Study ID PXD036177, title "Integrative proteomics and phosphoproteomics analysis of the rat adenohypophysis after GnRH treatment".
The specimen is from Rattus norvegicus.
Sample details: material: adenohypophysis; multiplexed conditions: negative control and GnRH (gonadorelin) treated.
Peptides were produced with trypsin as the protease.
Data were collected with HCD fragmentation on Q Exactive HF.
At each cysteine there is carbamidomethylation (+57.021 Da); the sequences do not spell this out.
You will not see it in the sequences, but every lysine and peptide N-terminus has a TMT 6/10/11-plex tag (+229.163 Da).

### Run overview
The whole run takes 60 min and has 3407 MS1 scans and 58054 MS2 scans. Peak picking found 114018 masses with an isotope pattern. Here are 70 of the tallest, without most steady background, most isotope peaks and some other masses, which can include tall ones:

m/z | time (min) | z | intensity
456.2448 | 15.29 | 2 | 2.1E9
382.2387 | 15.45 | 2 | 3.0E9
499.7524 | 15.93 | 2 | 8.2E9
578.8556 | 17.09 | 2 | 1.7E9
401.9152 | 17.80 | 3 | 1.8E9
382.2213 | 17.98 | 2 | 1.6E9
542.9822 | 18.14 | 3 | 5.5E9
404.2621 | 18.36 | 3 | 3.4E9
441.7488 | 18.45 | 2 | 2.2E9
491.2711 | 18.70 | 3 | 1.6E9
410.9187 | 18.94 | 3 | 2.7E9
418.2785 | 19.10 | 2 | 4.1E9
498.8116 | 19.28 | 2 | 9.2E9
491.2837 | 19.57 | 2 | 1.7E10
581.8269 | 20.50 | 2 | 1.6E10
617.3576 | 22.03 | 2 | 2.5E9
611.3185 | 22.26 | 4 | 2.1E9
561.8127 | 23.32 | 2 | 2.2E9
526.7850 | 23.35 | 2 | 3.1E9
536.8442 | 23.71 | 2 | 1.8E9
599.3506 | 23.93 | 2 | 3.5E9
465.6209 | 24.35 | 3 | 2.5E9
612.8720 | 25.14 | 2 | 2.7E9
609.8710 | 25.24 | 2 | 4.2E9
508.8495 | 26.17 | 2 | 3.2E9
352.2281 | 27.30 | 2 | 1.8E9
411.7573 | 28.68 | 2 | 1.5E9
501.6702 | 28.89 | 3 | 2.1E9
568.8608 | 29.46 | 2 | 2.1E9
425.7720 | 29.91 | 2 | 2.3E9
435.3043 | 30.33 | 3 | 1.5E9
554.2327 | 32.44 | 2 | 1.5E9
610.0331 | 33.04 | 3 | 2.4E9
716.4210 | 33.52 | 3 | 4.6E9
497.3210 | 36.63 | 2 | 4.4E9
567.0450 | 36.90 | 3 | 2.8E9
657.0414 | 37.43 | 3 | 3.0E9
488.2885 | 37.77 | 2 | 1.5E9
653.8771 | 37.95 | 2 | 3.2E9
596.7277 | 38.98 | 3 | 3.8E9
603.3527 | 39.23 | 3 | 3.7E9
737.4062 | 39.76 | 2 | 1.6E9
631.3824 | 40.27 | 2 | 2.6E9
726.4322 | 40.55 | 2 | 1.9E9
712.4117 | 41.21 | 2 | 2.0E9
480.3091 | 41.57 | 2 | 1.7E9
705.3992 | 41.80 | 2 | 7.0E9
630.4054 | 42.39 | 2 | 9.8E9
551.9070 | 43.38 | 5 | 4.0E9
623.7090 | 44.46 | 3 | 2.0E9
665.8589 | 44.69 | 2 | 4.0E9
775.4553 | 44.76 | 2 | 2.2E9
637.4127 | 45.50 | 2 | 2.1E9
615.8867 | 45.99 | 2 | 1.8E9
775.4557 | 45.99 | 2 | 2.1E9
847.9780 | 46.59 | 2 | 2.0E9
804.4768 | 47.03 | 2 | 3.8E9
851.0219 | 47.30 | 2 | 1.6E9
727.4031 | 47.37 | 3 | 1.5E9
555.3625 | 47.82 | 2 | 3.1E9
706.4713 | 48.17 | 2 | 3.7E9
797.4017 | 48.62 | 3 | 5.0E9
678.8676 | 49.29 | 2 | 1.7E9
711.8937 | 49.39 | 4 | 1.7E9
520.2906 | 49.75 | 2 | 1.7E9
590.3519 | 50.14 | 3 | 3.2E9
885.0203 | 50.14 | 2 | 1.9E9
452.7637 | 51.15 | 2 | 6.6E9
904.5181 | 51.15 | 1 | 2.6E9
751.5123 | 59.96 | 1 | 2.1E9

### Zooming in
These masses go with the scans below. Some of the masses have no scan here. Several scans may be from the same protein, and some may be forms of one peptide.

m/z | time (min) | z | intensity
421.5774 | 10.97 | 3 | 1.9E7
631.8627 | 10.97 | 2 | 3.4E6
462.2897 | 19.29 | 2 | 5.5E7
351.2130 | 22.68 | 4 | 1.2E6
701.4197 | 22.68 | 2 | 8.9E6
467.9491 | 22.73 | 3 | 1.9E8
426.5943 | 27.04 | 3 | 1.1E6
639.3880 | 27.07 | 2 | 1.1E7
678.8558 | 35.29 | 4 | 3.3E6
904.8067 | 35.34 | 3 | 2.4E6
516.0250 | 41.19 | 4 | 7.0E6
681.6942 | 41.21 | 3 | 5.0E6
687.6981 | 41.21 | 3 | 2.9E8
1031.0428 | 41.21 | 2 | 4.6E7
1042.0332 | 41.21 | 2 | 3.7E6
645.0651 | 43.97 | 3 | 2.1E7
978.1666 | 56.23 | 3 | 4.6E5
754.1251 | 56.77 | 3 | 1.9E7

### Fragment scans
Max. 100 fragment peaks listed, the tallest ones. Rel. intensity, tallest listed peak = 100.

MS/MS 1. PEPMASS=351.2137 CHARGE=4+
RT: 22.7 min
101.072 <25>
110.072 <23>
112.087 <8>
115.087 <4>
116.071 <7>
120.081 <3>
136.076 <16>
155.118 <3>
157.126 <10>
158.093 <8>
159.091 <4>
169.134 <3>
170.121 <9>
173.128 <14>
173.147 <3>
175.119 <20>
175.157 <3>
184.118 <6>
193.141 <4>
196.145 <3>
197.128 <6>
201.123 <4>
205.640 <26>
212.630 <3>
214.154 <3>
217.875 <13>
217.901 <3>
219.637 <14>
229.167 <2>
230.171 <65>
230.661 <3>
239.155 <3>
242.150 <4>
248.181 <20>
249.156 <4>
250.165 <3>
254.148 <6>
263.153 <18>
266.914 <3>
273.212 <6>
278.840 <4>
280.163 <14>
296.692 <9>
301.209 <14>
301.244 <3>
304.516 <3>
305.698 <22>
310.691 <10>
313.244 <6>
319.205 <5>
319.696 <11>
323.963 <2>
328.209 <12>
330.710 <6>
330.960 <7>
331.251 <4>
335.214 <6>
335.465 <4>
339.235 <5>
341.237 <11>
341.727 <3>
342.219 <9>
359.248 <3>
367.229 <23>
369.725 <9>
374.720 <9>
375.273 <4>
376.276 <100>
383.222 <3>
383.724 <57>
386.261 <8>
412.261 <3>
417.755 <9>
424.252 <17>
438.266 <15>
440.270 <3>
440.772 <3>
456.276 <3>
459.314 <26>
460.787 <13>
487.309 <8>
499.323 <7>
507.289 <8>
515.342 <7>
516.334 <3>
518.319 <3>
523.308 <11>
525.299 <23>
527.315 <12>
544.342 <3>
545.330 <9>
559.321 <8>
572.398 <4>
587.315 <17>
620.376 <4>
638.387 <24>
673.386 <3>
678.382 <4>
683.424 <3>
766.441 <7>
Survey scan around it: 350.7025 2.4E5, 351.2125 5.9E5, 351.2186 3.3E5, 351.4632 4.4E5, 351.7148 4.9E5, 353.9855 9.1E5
Candidate: AHSIQIM[Oxidation]K
Reliability: 99%
Source protein: Large ribosomal subunit protein eL20 (Rpl18a, P62718)
Peak identities: y1 = 376.276; y2 = 523.308; b1 = 301.209; b2 = 438.266; b2++ = 219.637; b3 = 525.299; b3++ = 263.153; b4 = 638.387; b4++ = 319.696; b5 = 766.441; b5++ = 383.724; b6++ = 440.270; y1-NH3 = 359.248; y2-CH4SO = 459.314; y3-CH4SO = 572.398; b3-H2O = 507.289; b3-H2O++ = 254.148; b4-H2O = 620.376; b4-H2O++ = 310.691; b5-H2O++ = 374.720; a1 = 273.212; p-CH4SO++++ = 335.214; imm. Q = 101.072; imm. H = 110.072; cleaved tag = 230.171; p-CH4SO++++ iso1 = 335.465; b6++ iso1 = 440.772

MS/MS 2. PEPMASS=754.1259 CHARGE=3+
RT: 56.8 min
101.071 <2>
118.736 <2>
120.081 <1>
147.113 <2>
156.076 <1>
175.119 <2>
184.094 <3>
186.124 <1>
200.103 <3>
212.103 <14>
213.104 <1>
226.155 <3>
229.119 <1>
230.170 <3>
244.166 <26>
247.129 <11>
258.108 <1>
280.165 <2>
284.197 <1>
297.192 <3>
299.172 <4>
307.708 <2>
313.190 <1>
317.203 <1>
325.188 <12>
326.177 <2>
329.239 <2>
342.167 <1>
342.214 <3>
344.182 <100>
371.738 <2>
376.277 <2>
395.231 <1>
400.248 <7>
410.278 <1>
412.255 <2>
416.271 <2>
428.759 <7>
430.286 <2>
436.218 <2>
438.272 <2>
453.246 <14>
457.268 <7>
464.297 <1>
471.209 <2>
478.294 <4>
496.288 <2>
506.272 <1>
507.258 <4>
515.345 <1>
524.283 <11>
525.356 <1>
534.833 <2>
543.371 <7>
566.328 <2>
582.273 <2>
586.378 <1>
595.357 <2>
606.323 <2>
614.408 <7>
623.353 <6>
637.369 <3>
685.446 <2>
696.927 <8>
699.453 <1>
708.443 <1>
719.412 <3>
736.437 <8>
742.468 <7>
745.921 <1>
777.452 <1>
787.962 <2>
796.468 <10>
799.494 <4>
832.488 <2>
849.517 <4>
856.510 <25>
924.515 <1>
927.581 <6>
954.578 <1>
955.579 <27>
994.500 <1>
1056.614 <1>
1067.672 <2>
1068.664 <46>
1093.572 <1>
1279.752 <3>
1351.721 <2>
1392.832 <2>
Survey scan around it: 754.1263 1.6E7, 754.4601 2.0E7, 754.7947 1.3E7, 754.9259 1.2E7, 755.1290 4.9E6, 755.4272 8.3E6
Candidate: unidentified
Some peaks fit a peptide that may have been co-isolated: SVVAVLEEFMR, 2+, precursor 754.92. Ions: y1 = 175.119; b2 = 416.271; y4 = 582.273; b4 = 586.378; b5 = 685.446; y8 = 994.500; b8 = 1056.614; y9 = 1093.572

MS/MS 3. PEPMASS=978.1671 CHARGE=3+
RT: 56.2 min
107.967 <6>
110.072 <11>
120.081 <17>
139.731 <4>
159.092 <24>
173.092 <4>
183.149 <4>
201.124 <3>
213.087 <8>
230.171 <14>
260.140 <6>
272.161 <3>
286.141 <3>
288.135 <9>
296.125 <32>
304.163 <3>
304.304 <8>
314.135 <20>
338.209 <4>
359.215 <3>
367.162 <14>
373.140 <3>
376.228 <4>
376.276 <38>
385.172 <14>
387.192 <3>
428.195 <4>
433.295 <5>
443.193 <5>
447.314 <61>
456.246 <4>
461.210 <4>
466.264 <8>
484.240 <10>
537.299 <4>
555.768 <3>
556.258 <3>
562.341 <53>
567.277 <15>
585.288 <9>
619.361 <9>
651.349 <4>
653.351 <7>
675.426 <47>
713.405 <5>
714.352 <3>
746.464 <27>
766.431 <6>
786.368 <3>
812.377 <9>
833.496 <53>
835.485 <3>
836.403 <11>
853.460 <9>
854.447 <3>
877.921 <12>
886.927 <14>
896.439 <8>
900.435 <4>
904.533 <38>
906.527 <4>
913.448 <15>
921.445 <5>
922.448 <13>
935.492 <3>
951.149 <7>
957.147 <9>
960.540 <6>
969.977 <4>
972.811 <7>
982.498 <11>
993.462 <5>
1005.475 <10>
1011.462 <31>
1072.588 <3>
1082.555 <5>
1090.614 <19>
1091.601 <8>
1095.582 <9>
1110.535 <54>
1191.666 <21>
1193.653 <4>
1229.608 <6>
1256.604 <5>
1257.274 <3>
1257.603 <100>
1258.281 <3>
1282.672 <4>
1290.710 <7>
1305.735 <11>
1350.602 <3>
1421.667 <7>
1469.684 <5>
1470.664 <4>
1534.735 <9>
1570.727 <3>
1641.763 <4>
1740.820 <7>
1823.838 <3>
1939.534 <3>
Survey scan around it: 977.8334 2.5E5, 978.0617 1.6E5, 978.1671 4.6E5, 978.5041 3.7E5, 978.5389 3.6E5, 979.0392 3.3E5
Candidate: EFFQDDVFPDTAVTWASALDAK as its M+1 isotope
Reliability: 99%
Source protein: Coronin-7 (Coro7, O35828)
Peak identities: y1 = 376.276; y2 = 447.314; y3 = 562.341; y4 = 675.426; y5 = 746.464; y6 = 833.496; y7 = 904.533; y8 = 1090.614; y9 = 1191.666; b1 = 359.215; b3 = 653.351; b5 = 896.439; b6 = 1011.462; b7 = 1110.535; b8 = 1257.603; b10 = 1469.684; b11 = 1570.727; b12 = 1641.763; y8-NH3++ = 537.299; b6-H2O = 993.462; a8 = 1229.608; int(TA) = 173.092; int(VT) = 201.124; int(PD) = 213.087; int(TW-CO) = 260.140; int(TAV) = 272.161; int(TW) = 288.135; int(PDT-H2O) = 296.125; int(PDT) = 314.135; int(PDTA) = 385.172; int(PDTAV) = 484.240; int(PDTAVT) = 585.288; imm. F = 120.081; imm. W = 159.092; cleaved tag = 230.171

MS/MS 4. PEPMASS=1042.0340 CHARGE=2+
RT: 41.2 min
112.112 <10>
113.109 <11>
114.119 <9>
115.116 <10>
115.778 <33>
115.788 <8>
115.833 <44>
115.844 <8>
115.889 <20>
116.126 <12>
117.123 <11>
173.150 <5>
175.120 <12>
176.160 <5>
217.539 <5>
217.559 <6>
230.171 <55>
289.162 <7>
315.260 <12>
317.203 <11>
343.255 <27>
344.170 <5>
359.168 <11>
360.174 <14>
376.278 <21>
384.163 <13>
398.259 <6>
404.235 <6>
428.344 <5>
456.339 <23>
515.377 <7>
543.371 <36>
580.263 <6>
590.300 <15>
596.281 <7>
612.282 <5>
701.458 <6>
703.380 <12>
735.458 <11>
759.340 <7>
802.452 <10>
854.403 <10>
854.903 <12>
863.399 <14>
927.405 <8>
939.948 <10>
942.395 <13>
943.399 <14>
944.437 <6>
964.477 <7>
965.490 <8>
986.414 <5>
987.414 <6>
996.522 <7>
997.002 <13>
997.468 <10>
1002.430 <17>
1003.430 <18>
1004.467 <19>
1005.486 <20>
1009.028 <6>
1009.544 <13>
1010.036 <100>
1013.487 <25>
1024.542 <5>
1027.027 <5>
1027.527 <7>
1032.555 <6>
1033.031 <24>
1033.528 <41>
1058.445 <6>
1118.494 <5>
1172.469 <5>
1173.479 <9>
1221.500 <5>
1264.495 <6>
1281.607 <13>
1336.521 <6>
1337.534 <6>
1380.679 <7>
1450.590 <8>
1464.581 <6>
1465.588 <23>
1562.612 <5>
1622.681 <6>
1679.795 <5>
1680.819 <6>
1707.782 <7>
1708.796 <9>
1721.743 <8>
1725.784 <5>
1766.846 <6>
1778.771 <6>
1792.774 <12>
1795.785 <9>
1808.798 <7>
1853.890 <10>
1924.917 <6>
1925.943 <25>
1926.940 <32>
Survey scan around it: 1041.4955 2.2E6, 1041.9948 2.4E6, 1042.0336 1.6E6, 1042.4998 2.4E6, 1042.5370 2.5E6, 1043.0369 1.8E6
Candidate: SSGEIVYCGQVFEK plus a sodium ion in place of a proton (+21.982 Da), site not determined
Reliability: 40%
Source protein: Large ribosomal subunit protein eL20 (Rpl18a, P62718), if the peptide is right
Peak identities: y1 = 376.278; y8 = 1281.607; y9 = 1380.679; y12 = 1679.795; y13 = 1766.846; b1 = 317.203; b2 = 404.235; b4 = 590.300; b5 = 703.380; b6 = 802.452; b13 = 1707.782; p-H2O++ = 1033.031; p-NH3++ = 1033.528; cleaved tag = 230.171; b13 iso1 = 1708.796

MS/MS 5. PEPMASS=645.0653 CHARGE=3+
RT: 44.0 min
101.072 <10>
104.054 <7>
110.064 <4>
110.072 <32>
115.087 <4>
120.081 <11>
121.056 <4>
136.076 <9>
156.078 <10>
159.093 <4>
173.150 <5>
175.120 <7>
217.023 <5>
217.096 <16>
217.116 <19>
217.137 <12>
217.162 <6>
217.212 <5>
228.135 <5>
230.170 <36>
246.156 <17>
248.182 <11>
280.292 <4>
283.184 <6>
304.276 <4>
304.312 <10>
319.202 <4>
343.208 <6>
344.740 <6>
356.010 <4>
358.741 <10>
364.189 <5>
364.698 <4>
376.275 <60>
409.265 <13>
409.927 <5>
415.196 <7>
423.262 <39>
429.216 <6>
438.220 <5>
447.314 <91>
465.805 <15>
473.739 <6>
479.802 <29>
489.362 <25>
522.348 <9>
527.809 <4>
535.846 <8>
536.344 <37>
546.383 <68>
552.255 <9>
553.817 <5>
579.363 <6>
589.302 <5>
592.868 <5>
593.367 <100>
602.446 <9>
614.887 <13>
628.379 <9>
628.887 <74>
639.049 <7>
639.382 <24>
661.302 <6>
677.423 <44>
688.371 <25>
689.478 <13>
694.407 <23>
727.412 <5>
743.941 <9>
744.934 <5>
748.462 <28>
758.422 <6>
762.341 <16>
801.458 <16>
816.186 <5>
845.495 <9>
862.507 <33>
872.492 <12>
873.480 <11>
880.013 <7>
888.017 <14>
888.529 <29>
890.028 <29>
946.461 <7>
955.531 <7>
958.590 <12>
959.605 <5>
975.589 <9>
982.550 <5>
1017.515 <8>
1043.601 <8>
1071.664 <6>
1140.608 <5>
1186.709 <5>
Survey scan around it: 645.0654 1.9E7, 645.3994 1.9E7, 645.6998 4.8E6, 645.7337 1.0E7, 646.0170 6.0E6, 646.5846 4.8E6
Candidate: KEELLNAMVAK
Reliability: 99%
Source protein: Coronin-7 (Coro7, O35828)
Peak identities: y1 = 376.275; y2 = 447.314; y3 = 546.383; y4 = 677.423; y5 = 748.462; y6 = 862.507; y7 = 975.589; b2++ = 358.741; b3++ = 423.262; b4 = 958.590; b4++ = 479.802; b5++ = 536.344; b6++ = 593.367; b7++ = 628.887; b8++ = 694.407; b9++ = 743.941; p-NH3+++ = 639.382; int(LN) = 228.135; imm. M = 104.054; cleaved tag = 230.170

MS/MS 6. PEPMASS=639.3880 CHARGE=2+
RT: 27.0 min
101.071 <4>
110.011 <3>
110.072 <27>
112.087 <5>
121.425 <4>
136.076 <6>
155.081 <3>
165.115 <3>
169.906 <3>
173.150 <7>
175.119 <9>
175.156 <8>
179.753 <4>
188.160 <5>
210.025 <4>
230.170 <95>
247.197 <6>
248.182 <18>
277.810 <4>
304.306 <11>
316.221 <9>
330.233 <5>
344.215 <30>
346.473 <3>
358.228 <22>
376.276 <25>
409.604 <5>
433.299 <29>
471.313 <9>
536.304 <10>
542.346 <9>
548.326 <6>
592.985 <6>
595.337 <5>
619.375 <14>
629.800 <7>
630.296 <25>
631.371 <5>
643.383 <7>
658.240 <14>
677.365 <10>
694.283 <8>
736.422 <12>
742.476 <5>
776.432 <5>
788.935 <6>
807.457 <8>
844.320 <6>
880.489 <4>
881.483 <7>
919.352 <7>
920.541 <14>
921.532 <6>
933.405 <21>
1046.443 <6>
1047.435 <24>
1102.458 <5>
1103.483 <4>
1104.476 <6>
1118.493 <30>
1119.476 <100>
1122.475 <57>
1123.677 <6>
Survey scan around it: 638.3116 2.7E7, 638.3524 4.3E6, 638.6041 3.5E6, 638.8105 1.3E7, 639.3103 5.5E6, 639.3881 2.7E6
Candidate: QLATVCK
Reliability: 90%
Source protein: Coronin-7 (Coro7, O35828)
Peak identities: y1 = 376.276; y2 = 536.304; y4 = 736.422; y5 = 807.457; y6 = 920.541; b1 = 358.228; b2 = 471.313; b3 = 542.346; a1 = 330.233; imm. Q = 101.071; cleaved tag = 230.170

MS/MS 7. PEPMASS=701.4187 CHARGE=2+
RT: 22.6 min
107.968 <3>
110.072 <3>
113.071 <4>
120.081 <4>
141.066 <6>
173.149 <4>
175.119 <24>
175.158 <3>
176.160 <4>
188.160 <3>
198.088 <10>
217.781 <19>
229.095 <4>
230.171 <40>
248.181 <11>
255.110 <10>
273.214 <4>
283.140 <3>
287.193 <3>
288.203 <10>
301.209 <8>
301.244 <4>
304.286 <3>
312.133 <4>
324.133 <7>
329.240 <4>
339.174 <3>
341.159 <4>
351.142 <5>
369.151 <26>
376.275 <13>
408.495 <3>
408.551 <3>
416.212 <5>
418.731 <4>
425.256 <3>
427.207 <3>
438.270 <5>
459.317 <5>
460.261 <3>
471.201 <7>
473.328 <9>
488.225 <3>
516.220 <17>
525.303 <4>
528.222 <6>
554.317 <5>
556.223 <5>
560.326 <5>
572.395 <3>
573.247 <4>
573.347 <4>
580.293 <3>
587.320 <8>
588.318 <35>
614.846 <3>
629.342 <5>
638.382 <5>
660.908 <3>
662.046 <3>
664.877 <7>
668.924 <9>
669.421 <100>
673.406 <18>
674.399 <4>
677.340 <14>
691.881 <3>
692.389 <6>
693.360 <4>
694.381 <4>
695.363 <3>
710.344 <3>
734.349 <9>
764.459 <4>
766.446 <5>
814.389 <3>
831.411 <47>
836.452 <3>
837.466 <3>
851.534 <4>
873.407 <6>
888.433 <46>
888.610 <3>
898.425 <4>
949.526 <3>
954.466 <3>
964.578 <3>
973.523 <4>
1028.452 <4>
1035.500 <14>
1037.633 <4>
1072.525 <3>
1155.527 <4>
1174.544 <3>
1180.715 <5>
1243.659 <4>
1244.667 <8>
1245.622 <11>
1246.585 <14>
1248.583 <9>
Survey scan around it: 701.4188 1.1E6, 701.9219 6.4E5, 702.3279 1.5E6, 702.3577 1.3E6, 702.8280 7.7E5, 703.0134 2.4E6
Same neutral mass as scan 1, at another charge and at about the same time. Shared peaks include that scan's b1, b2, b3, b4, b5 and y1.
Candidate: AHSIQIM[Oxidation]K
Reliability: 90%
Source protein: Large ribosomal subunit protein eL20 (Rpl18a, P62718)
Peak identities: y1 = 376.275; y4 = 764.459; y6 = 964.578; b1 = 301.209; b2 = 438.270; b3 = 525.303; b4 = 638.382; b5 = 766.446; y2-CH4SO = 459.317; y7-CH4SO = 1037.633; a1 = 273.214; p-CH4SO++ = 669.421; imm. H = 110.072; cleaved tag = 230.171

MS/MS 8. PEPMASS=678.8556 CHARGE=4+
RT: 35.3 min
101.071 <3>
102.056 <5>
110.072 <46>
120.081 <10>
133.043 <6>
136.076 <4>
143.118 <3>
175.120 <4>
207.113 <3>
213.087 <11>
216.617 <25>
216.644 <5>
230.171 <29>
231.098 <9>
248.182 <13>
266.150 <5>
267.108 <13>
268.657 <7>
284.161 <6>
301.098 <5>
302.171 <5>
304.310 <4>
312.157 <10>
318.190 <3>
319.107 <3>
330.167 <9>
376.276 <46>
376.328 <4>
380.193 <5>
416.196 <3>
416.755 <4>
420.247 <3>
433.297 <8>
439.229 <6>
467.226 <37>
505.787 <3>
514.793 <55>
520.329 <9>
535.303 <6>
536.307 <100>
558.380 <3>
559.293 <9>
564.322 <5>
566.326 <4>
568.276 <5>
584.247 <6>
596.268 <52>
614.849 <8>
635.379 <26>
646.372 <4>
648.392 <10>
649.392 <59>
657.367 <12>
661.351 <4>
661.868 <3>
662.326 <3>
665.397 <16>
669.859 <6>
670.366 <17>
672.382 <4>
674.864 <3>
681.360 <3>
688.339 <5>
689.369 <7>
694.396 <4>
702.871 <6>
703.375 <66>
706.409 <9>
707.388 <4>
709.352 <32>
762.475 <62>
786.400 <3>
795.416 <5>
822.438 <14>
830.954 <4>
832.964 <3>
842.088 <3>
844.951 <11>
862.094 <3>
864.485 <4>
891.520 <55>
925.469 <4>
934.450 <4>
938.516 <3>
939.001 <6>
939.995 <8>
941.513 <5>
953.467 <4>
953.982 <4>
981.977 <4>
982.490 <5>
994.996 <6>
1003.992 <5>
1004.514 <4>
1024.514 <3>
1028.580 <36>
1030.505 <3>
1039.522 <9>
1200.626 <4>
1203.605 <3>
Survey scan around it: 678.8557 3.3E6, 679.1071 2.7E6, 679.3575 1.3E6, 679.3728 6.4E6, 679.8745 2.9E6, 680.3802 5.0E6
Candidate: DVDECSLKPSVCGTAVCK
Reliability: 99%
Source protein: Vitamin K-dependent protein S (Pros1, P53813)
Peak identities: y1 = 376.276; y2 = 536.307; y2++ = 268.657; y3 = 635.379; y3++ = 318.190; y4 = 706.409; y6 = 864.485; y7 = 1024.514; y11++ = 832.964; b3 = 559.293; b4 = 688.339; b8++ = 703.375; b10++ = 795.416; b11++ = 844.951; b13++ = 953.467; b14++ = 1003.992; b15++ = 1039.522; y14-NH3++ = 1004.514; b14-H2O++ = 994.996; b15-H2O++ = 1030.505; int(PSV-H2O) = 266.150; int(PSV) = 284.161; int(CGT-H2O) = 301.098; int(CGT) = 319.107; int(SLK) = 558.380; imm. E = 102.056; imm. C(cam) = 133.043; cleaved tag = 230.171

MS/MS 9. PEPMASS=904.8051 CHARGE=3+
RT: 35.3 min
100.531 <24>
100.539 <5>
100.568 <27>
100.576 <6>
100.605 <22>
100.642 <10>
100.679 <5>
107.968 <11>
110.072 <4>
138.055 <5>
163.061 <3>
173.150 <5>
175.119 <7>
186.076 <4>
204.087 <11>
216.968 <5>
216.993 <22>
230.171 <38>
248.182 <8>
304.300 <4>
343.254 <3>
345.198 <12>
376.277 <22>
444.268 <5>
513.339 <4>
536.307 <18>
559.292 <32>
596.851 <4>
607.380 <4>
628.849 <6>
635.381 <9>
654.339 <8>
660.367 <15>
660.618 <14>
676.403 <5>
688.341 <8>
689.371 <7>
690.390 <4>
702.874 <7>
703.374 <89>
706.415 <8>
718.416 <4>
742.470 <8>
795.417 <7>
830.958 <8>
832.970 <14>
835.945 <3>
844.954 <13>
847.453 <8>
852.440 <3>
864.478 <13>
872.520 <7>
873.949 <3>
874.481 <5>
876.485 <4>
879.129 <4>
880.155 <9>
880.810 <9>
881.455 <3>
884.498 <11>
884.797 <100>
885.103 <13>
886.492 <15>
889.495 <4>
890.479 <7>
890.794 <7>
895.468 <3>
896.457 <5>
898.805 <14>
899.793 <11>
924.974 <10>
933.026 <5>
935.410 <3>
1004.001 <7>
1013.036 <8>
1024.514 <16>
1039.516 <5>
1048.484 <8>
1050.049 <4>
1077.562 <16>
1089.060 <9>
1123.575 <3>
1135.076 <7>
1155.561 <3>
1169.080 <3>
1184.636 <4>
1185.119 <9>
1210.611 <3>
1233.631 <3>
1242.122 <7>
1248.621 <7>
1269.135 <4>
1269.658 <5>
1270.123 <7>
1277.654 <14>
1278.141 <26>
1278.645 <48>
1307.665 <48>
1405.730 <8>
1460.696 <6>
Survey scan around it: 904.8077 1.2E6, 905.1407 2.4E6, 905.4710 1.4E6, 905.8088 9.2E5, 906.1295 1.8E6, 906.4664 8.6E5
Same neutral mass as scan 8, at another charge and at about the same time. The peaks in common include scan 8's b15++, y1, y2, y3, y4, y6, y7 and y11++.
Candidate: DVDECSLKPSVCGTAVCK
Reliability: 99%
Source protein: Vitamin K-dependent protein S (Pros1, P53813)
Peak identities: y1 = 376.277; y2 = 536.307; y3 = 635.381; y4 = 706.415; y6 = 864.478; y7 = 1024.514; y8 = 1123.575; y9 = 1210.611; y10 = 1307.665; y10++ = 654.339; y11++ = 832.970; y12++ = 889.495; y13++ = 933.026; y14++ = 1013.036; y15++ = 1077.562; y16++ = 1135.076; b1 = 345.198; b2 = 444.268; b3 = 559.292; b4 = 688.341; b6 = 935.410; b7 = 1048.484; b8 = 1405.730; b8++ = 703.374; b10++ = 795.417; b11++ = 844.954; b12++ = 924.974; b14++ = 1004.001; b15++ = 1039.516; b16++ = 1089.060; b17++ = 1169.080; y6-NH3 = 847.453; b11-H2O++ = 835.945; p-H2O+++ = 898.805; int(CSLK) = 718.416; cleaved tag = 230.171

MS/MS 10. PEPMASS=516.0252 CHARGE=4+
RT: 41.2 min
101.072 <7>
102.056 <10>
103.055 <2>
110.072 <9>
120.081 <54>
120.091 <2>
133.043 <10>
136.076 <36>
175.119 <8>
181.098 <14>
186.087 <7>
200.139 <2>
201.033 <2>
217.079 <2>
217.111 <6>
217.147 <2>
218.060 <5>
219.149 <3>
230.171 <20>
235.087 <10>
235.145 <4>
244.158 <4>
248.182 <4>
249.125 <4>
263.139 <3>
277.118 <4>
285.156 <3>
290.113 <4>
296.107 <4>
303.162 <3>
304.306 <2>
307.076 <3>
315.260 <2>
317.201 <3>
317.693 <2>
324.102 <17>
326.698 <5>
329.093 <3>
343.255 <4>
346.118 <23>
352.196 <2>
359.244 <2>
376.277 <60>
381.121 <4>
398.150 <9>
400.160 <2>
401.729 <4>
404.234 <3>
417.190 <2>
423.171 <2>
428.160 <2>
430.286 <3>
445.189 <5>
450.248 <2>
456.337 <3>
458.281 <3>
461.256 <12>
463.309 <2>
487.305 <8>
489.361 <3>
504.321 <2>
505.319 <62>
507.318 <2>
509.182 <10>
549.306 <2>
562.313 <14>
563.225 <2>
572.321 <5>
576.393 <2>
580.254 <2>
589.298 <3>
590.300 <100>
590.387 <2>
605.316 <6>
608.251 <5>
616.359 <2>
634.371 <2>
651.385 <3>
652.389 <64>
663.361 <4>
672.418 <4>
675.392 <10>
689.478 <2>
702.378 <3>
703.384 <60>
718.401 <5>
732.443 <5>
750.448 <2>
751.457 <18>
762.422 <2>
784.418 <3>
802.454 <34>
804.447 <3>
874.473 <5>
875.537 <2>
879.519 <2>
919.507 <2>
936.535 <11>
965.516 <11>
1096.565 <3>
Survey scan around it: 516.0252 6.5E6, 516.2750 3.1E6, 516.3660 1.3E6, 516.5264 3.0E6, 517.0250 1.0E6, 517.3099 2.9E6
Candidate: SSGEIVYCGQVFEK
Reliability: 99%
Source protein: Large ribosomal subunit protein eL20 (Rpl18a, P62718)
Peak identities: y1 = 376.277; y2 = 505.319; y3 = 652.389; y3++ = 326.698; y4 = 751.457; y5 = 879.519; y6 = 936.535; y7 = 1096.565; b1 = 317.201; b2 = 404.234; b3 = 461.256; b4 = 590.300; b5 = 703.384; b6 = 802.454; b7 = 965.516; y2-H2O = 487.305; y2-H2O++ = 244.158; y3-H2O = 634.371; y3-H2O++ = 317.693; y6-NH3 = 919.507; a5 = 675.392; int(GQ) = 186.087; int(CG) = 218.060; int(VY-CO) = 235.145; int(FE-CO) = 249.125; int(VY) = 263.139; int(FE) = 277.118; int(GQV) = 285.156; int(YC-CO) = 296.107; int(YC) = 324.102; int(CGQ) = 346.118; int(YCG) = 381.121; int(VYC) = 423.171; int(CGQV) = 445.189; int(YCGQ) = 509.182; imm. Q = 101.072; imm. E = 102.056; imm. F = 120.081; imm. C(cam) = 133.043; imm. Y = 136.076; cleaved tag = 230.171

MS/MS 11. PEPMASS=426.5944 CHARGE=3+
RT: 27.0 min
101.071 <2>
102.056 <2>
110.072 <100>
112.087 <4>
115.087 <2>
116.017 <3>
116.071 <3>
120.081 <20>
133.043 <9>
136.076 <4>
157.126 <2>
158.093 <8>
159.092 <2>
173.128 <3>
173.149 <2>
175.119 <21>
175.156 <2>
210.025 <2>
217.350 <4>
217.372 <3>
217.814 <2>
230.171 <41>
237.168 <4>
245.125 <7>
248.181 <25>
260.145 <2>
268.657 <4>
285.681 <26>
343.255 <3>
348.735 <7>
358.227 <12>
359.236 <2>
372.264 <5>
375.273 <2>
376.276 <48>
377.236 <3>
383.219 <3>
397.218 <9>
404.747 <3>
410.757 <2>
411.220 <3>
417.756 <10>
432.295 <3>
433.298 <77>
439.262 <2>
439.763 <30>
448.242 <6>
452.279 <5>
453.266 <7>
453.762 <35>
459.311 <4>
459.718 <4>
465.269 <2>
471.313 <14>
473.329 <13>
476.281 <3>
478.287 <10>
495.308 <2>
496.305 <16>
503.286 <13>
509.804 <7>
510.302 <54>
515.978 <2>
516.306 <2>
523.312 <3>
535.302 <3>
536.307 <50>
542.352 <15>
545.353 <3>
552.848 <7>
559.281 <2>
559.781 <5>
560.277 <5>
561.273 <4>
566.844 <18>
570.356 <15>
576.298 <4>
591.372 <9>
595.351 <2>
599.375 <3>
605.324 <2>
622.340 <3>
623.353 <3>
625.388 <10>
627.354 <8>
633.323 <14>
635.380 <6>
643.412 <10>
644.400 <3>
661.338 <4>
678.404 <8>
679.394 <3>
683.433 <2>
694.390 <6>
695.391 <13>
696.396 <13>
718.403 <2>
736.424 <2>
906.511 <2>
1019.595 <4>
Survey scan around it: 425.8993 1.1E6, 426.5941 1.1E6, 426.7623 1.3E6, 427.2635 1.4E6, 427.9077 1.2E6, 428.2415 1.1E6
The same neutral mass as scan 6, in a different charge state and at about the same time. The peaks in common include scan 6's b1, b2, b3, y1, y2 and y4.
Candidate: QLATVCK
Reliability: 99%
Source protein: Coronin-7 (Coro7, O35828)
Peak identities: y1 = 376.276; y2 = 536.307; y2++ = 268.657; y3 = 635.380; y4 = 736.424; b1 = 358.227; b2 = 471.313; b3 = 542.352; y2-NH3++ = 260.145; b4-H2O = 625.388; imm. Q = 101.071; imm. C(cam) = 133.043; cleaved tag = 230.171

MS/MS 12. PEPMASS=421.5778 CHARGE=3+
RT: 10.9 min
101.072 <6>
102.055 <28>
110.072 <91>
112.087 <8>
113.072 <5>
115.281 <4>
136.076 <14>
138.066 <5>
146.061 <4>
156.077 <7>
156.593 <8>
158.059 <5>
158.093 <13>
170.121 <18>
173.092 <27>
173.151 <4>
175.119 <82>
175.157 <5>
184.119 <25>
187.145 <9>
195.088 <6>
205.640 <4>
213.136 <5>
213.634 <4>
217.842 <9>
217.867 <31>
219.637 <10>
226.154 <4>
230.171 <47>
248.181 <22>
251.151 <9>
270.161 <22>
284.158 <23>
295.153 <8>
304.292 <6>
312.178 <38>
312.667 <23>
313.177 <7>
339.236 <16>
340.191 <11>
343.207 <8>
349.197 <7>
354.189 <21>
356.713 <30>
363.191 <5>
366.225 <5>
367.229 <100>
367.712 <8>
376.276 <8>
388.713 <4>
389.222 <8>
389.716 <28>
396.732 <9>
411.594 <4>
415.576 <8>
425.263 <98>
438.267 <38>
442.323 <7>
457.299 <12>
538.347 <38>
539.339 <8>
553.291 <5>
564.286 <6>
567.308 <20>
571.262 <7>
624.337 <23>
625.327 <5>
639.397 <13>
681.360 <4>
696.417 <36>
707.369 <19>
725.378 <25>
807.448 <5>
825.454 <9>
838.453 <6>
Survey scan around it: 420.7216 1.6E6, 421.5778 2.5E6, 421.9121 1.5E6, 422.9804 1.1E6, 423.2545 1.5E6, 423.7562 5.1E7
Candidate: HAEGTILHR
Reliability: 99%
Source protein: Coronin-7 (Coro7, O35828)
Peak identities: y1 = 175.119; y2 = 312.178; y2++ = 156.593; y3 = 425.263; y3++ = 213.136; y4 = 538.347; y5 = 639.397; y6 = 696.417; y7 = 825.454; b1 = 367.229; b1++ = 184.119; b2 = 438.267; b2++ = 219.637; b3 = 567.308; b3++ = 284.158; b4 = 624.337; b4++ = 312.667; b5 = 725.378; b5++ = 363.191; y1-NH3 = 158.093; y2-NH3 = 295.153; y7-H2O = 807.448; b5-H2O = 707.369; b5-H2O++ = 354.189; a1 = 339.236; p-H2O+++ = 415.576; int(LH) = 251.151; imm. E = 102.055; imm. H = 110.072; imm. R-NH3 = 112.087; cleaved tag = 230.171

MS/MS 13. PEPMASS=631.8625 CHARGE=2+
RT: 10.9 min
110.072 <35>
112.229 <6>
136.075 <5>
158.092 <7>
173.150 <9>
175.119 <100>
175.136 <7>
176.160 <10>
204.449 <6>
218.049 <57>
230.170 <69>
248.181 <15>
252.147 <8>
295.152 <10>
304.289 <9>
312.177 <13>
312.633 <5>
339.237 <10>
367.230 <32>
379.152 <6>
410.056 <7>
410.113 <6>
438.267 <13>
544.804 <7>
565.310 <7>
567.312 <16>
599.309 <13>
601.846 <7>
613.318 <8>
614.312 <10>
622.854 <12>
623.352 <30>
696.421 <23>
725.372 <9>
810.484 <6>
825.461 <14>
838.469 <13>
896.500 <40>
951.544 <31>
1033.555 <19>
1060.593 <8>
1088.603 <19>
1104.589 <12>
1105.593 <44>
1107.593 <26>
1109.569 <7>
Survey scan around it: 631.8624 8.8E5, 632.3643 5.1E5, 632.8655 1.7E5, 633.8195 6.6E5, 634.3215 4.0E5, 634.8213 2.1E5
Same neutral mass as scan 12, in a different charge state and at about the same time. Shared peaks include that scan's b1, b2, b3, b5, y1, y2, y6 and y7.
Candidate: HAEGTILHR
Reliability: 99%
Source protein: Coronin-7 (Coro7, O35828)
Peak identities: y1 = 175.119; y2 = 312.177; y6 = 696.421; y7 = 825.461; y8 = 896.500; b1 = 367.230; b2 = 438.267; b3 = 567.312; b5 = 725.372; b6 = 838.469; b7 = 951.544; b8 = 1088.603; b8++ = 544.804; y1-NH3 = 158.092; y2-NH3 = 295.152; a1 = 339.237; p-H2O++ = 622.854; p-NH3++ = 623.352; imm. H = 110.072; cleaved tag = 230.170

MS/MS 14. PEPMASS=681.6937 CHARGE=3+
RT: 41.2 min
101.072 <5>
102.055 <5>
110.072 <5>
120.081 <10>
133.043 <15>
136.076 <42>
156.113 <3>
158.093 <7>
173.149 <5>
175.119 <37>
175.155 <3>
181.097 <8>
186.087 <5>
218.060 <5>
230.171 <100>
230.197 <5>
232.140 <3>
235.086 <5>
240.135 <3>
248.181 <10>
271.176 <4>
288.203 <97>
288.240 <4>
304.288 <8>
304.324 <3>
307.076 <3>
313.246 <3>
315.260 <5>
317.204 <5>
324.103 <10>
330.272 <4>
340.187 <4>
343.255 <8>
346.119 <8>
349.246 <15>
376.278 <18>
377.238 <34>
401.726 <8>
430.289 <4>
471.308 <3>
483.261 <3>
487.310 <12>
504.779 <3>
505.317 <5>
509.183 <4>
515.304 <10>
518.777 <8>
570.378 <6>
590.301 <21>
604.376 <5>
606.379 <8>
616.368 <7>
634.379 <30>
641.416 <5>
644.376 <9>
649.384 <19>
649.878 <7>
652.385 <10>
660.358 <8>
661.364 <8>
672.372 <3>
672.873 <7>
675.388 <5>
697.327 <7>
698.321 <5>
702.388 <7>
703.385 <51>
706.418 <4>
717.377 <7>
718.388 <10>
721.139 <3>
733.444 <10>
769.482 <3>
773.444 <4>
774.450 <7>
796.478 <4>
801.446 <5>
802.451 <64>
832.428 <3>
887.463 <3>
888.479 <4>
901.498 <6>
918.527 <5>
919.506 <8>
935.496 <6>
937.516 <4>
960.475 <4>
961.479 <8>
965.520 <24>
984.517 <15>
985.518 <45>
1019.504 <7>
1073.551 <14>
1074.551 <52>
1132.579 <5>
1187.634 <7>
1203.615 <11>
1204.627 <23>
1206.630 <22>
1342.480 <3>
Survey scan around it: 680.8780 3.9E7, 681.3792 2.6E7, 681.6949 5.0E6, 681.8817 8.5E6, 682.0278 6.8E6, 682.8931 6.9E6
Candidate: no peptide assigned

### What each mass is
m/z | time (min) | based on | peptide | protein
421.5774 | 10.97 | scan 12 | HAEGTILHR | Coro7
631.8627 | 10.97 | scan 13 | HAEGTILHR | Coro7
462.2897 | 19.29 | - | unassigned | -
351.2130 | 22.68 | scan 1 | AHSIQIM[Oxidation]K | Rpl18a
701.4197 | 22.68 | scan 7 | AHSIQIM[Oxidation]K | Rpl18a
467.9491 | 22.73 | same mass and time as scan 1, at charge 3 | AHSIQIM[Oxidation]K | Rpl18a
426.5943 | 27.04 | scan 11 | QLATVCK | Coro7
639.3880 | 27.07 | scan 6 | QLATVCK | Coro7
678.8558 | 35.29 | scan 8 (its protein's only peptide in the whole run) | DVDECSLKPSVCGTAVCK | Pros1 (rests on one peptide)
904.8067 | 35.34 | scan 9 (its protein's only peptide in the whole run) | DVDECSLKPSVCGTAVCK | Pros1 (rests on one peptide)
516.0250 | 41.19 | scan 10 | SSGEIVYCGQVFEK | Rpl18a
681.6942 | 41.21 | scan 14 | unassigned | -
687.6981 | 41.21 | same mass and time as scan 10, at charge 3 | SSGEIVYCGQVFEK | Rpl18a
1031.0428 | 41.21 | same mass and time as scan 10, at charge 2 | SSGEIVYCGQVFEK | Rpl18a
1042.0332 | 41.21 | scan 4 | SSGEIVYCGQVFEK plus a sodium ion in place of a proton (+21.982 Da), site not determined (only a guess) | Rpl18a, if the peptide is right
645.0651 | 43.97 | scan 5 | KEELLNAMVAK | Coro7
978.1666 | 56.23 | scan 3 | EFFQDDVFPDTAVTWASALDAK as its M+1 isotope | Coro7
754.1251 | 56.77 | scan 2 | unassigned | -

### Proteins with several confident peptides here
- Scans 1, 7 and 10: 2 peptides of Large ribosomal subunit protein eL20 (Rpl18a, P62718). These scans cover residues 57-70 and 121-128 of its 176 residues. Scan 4 may belong here too.
- Scans 3, 5, 6, 11, 12 and 13: 4 peptides of Coronin-7 (Coro7, O35828). These scans cover residues 472-480, 648-654, 818-839 and 890-900 of its 922 residues.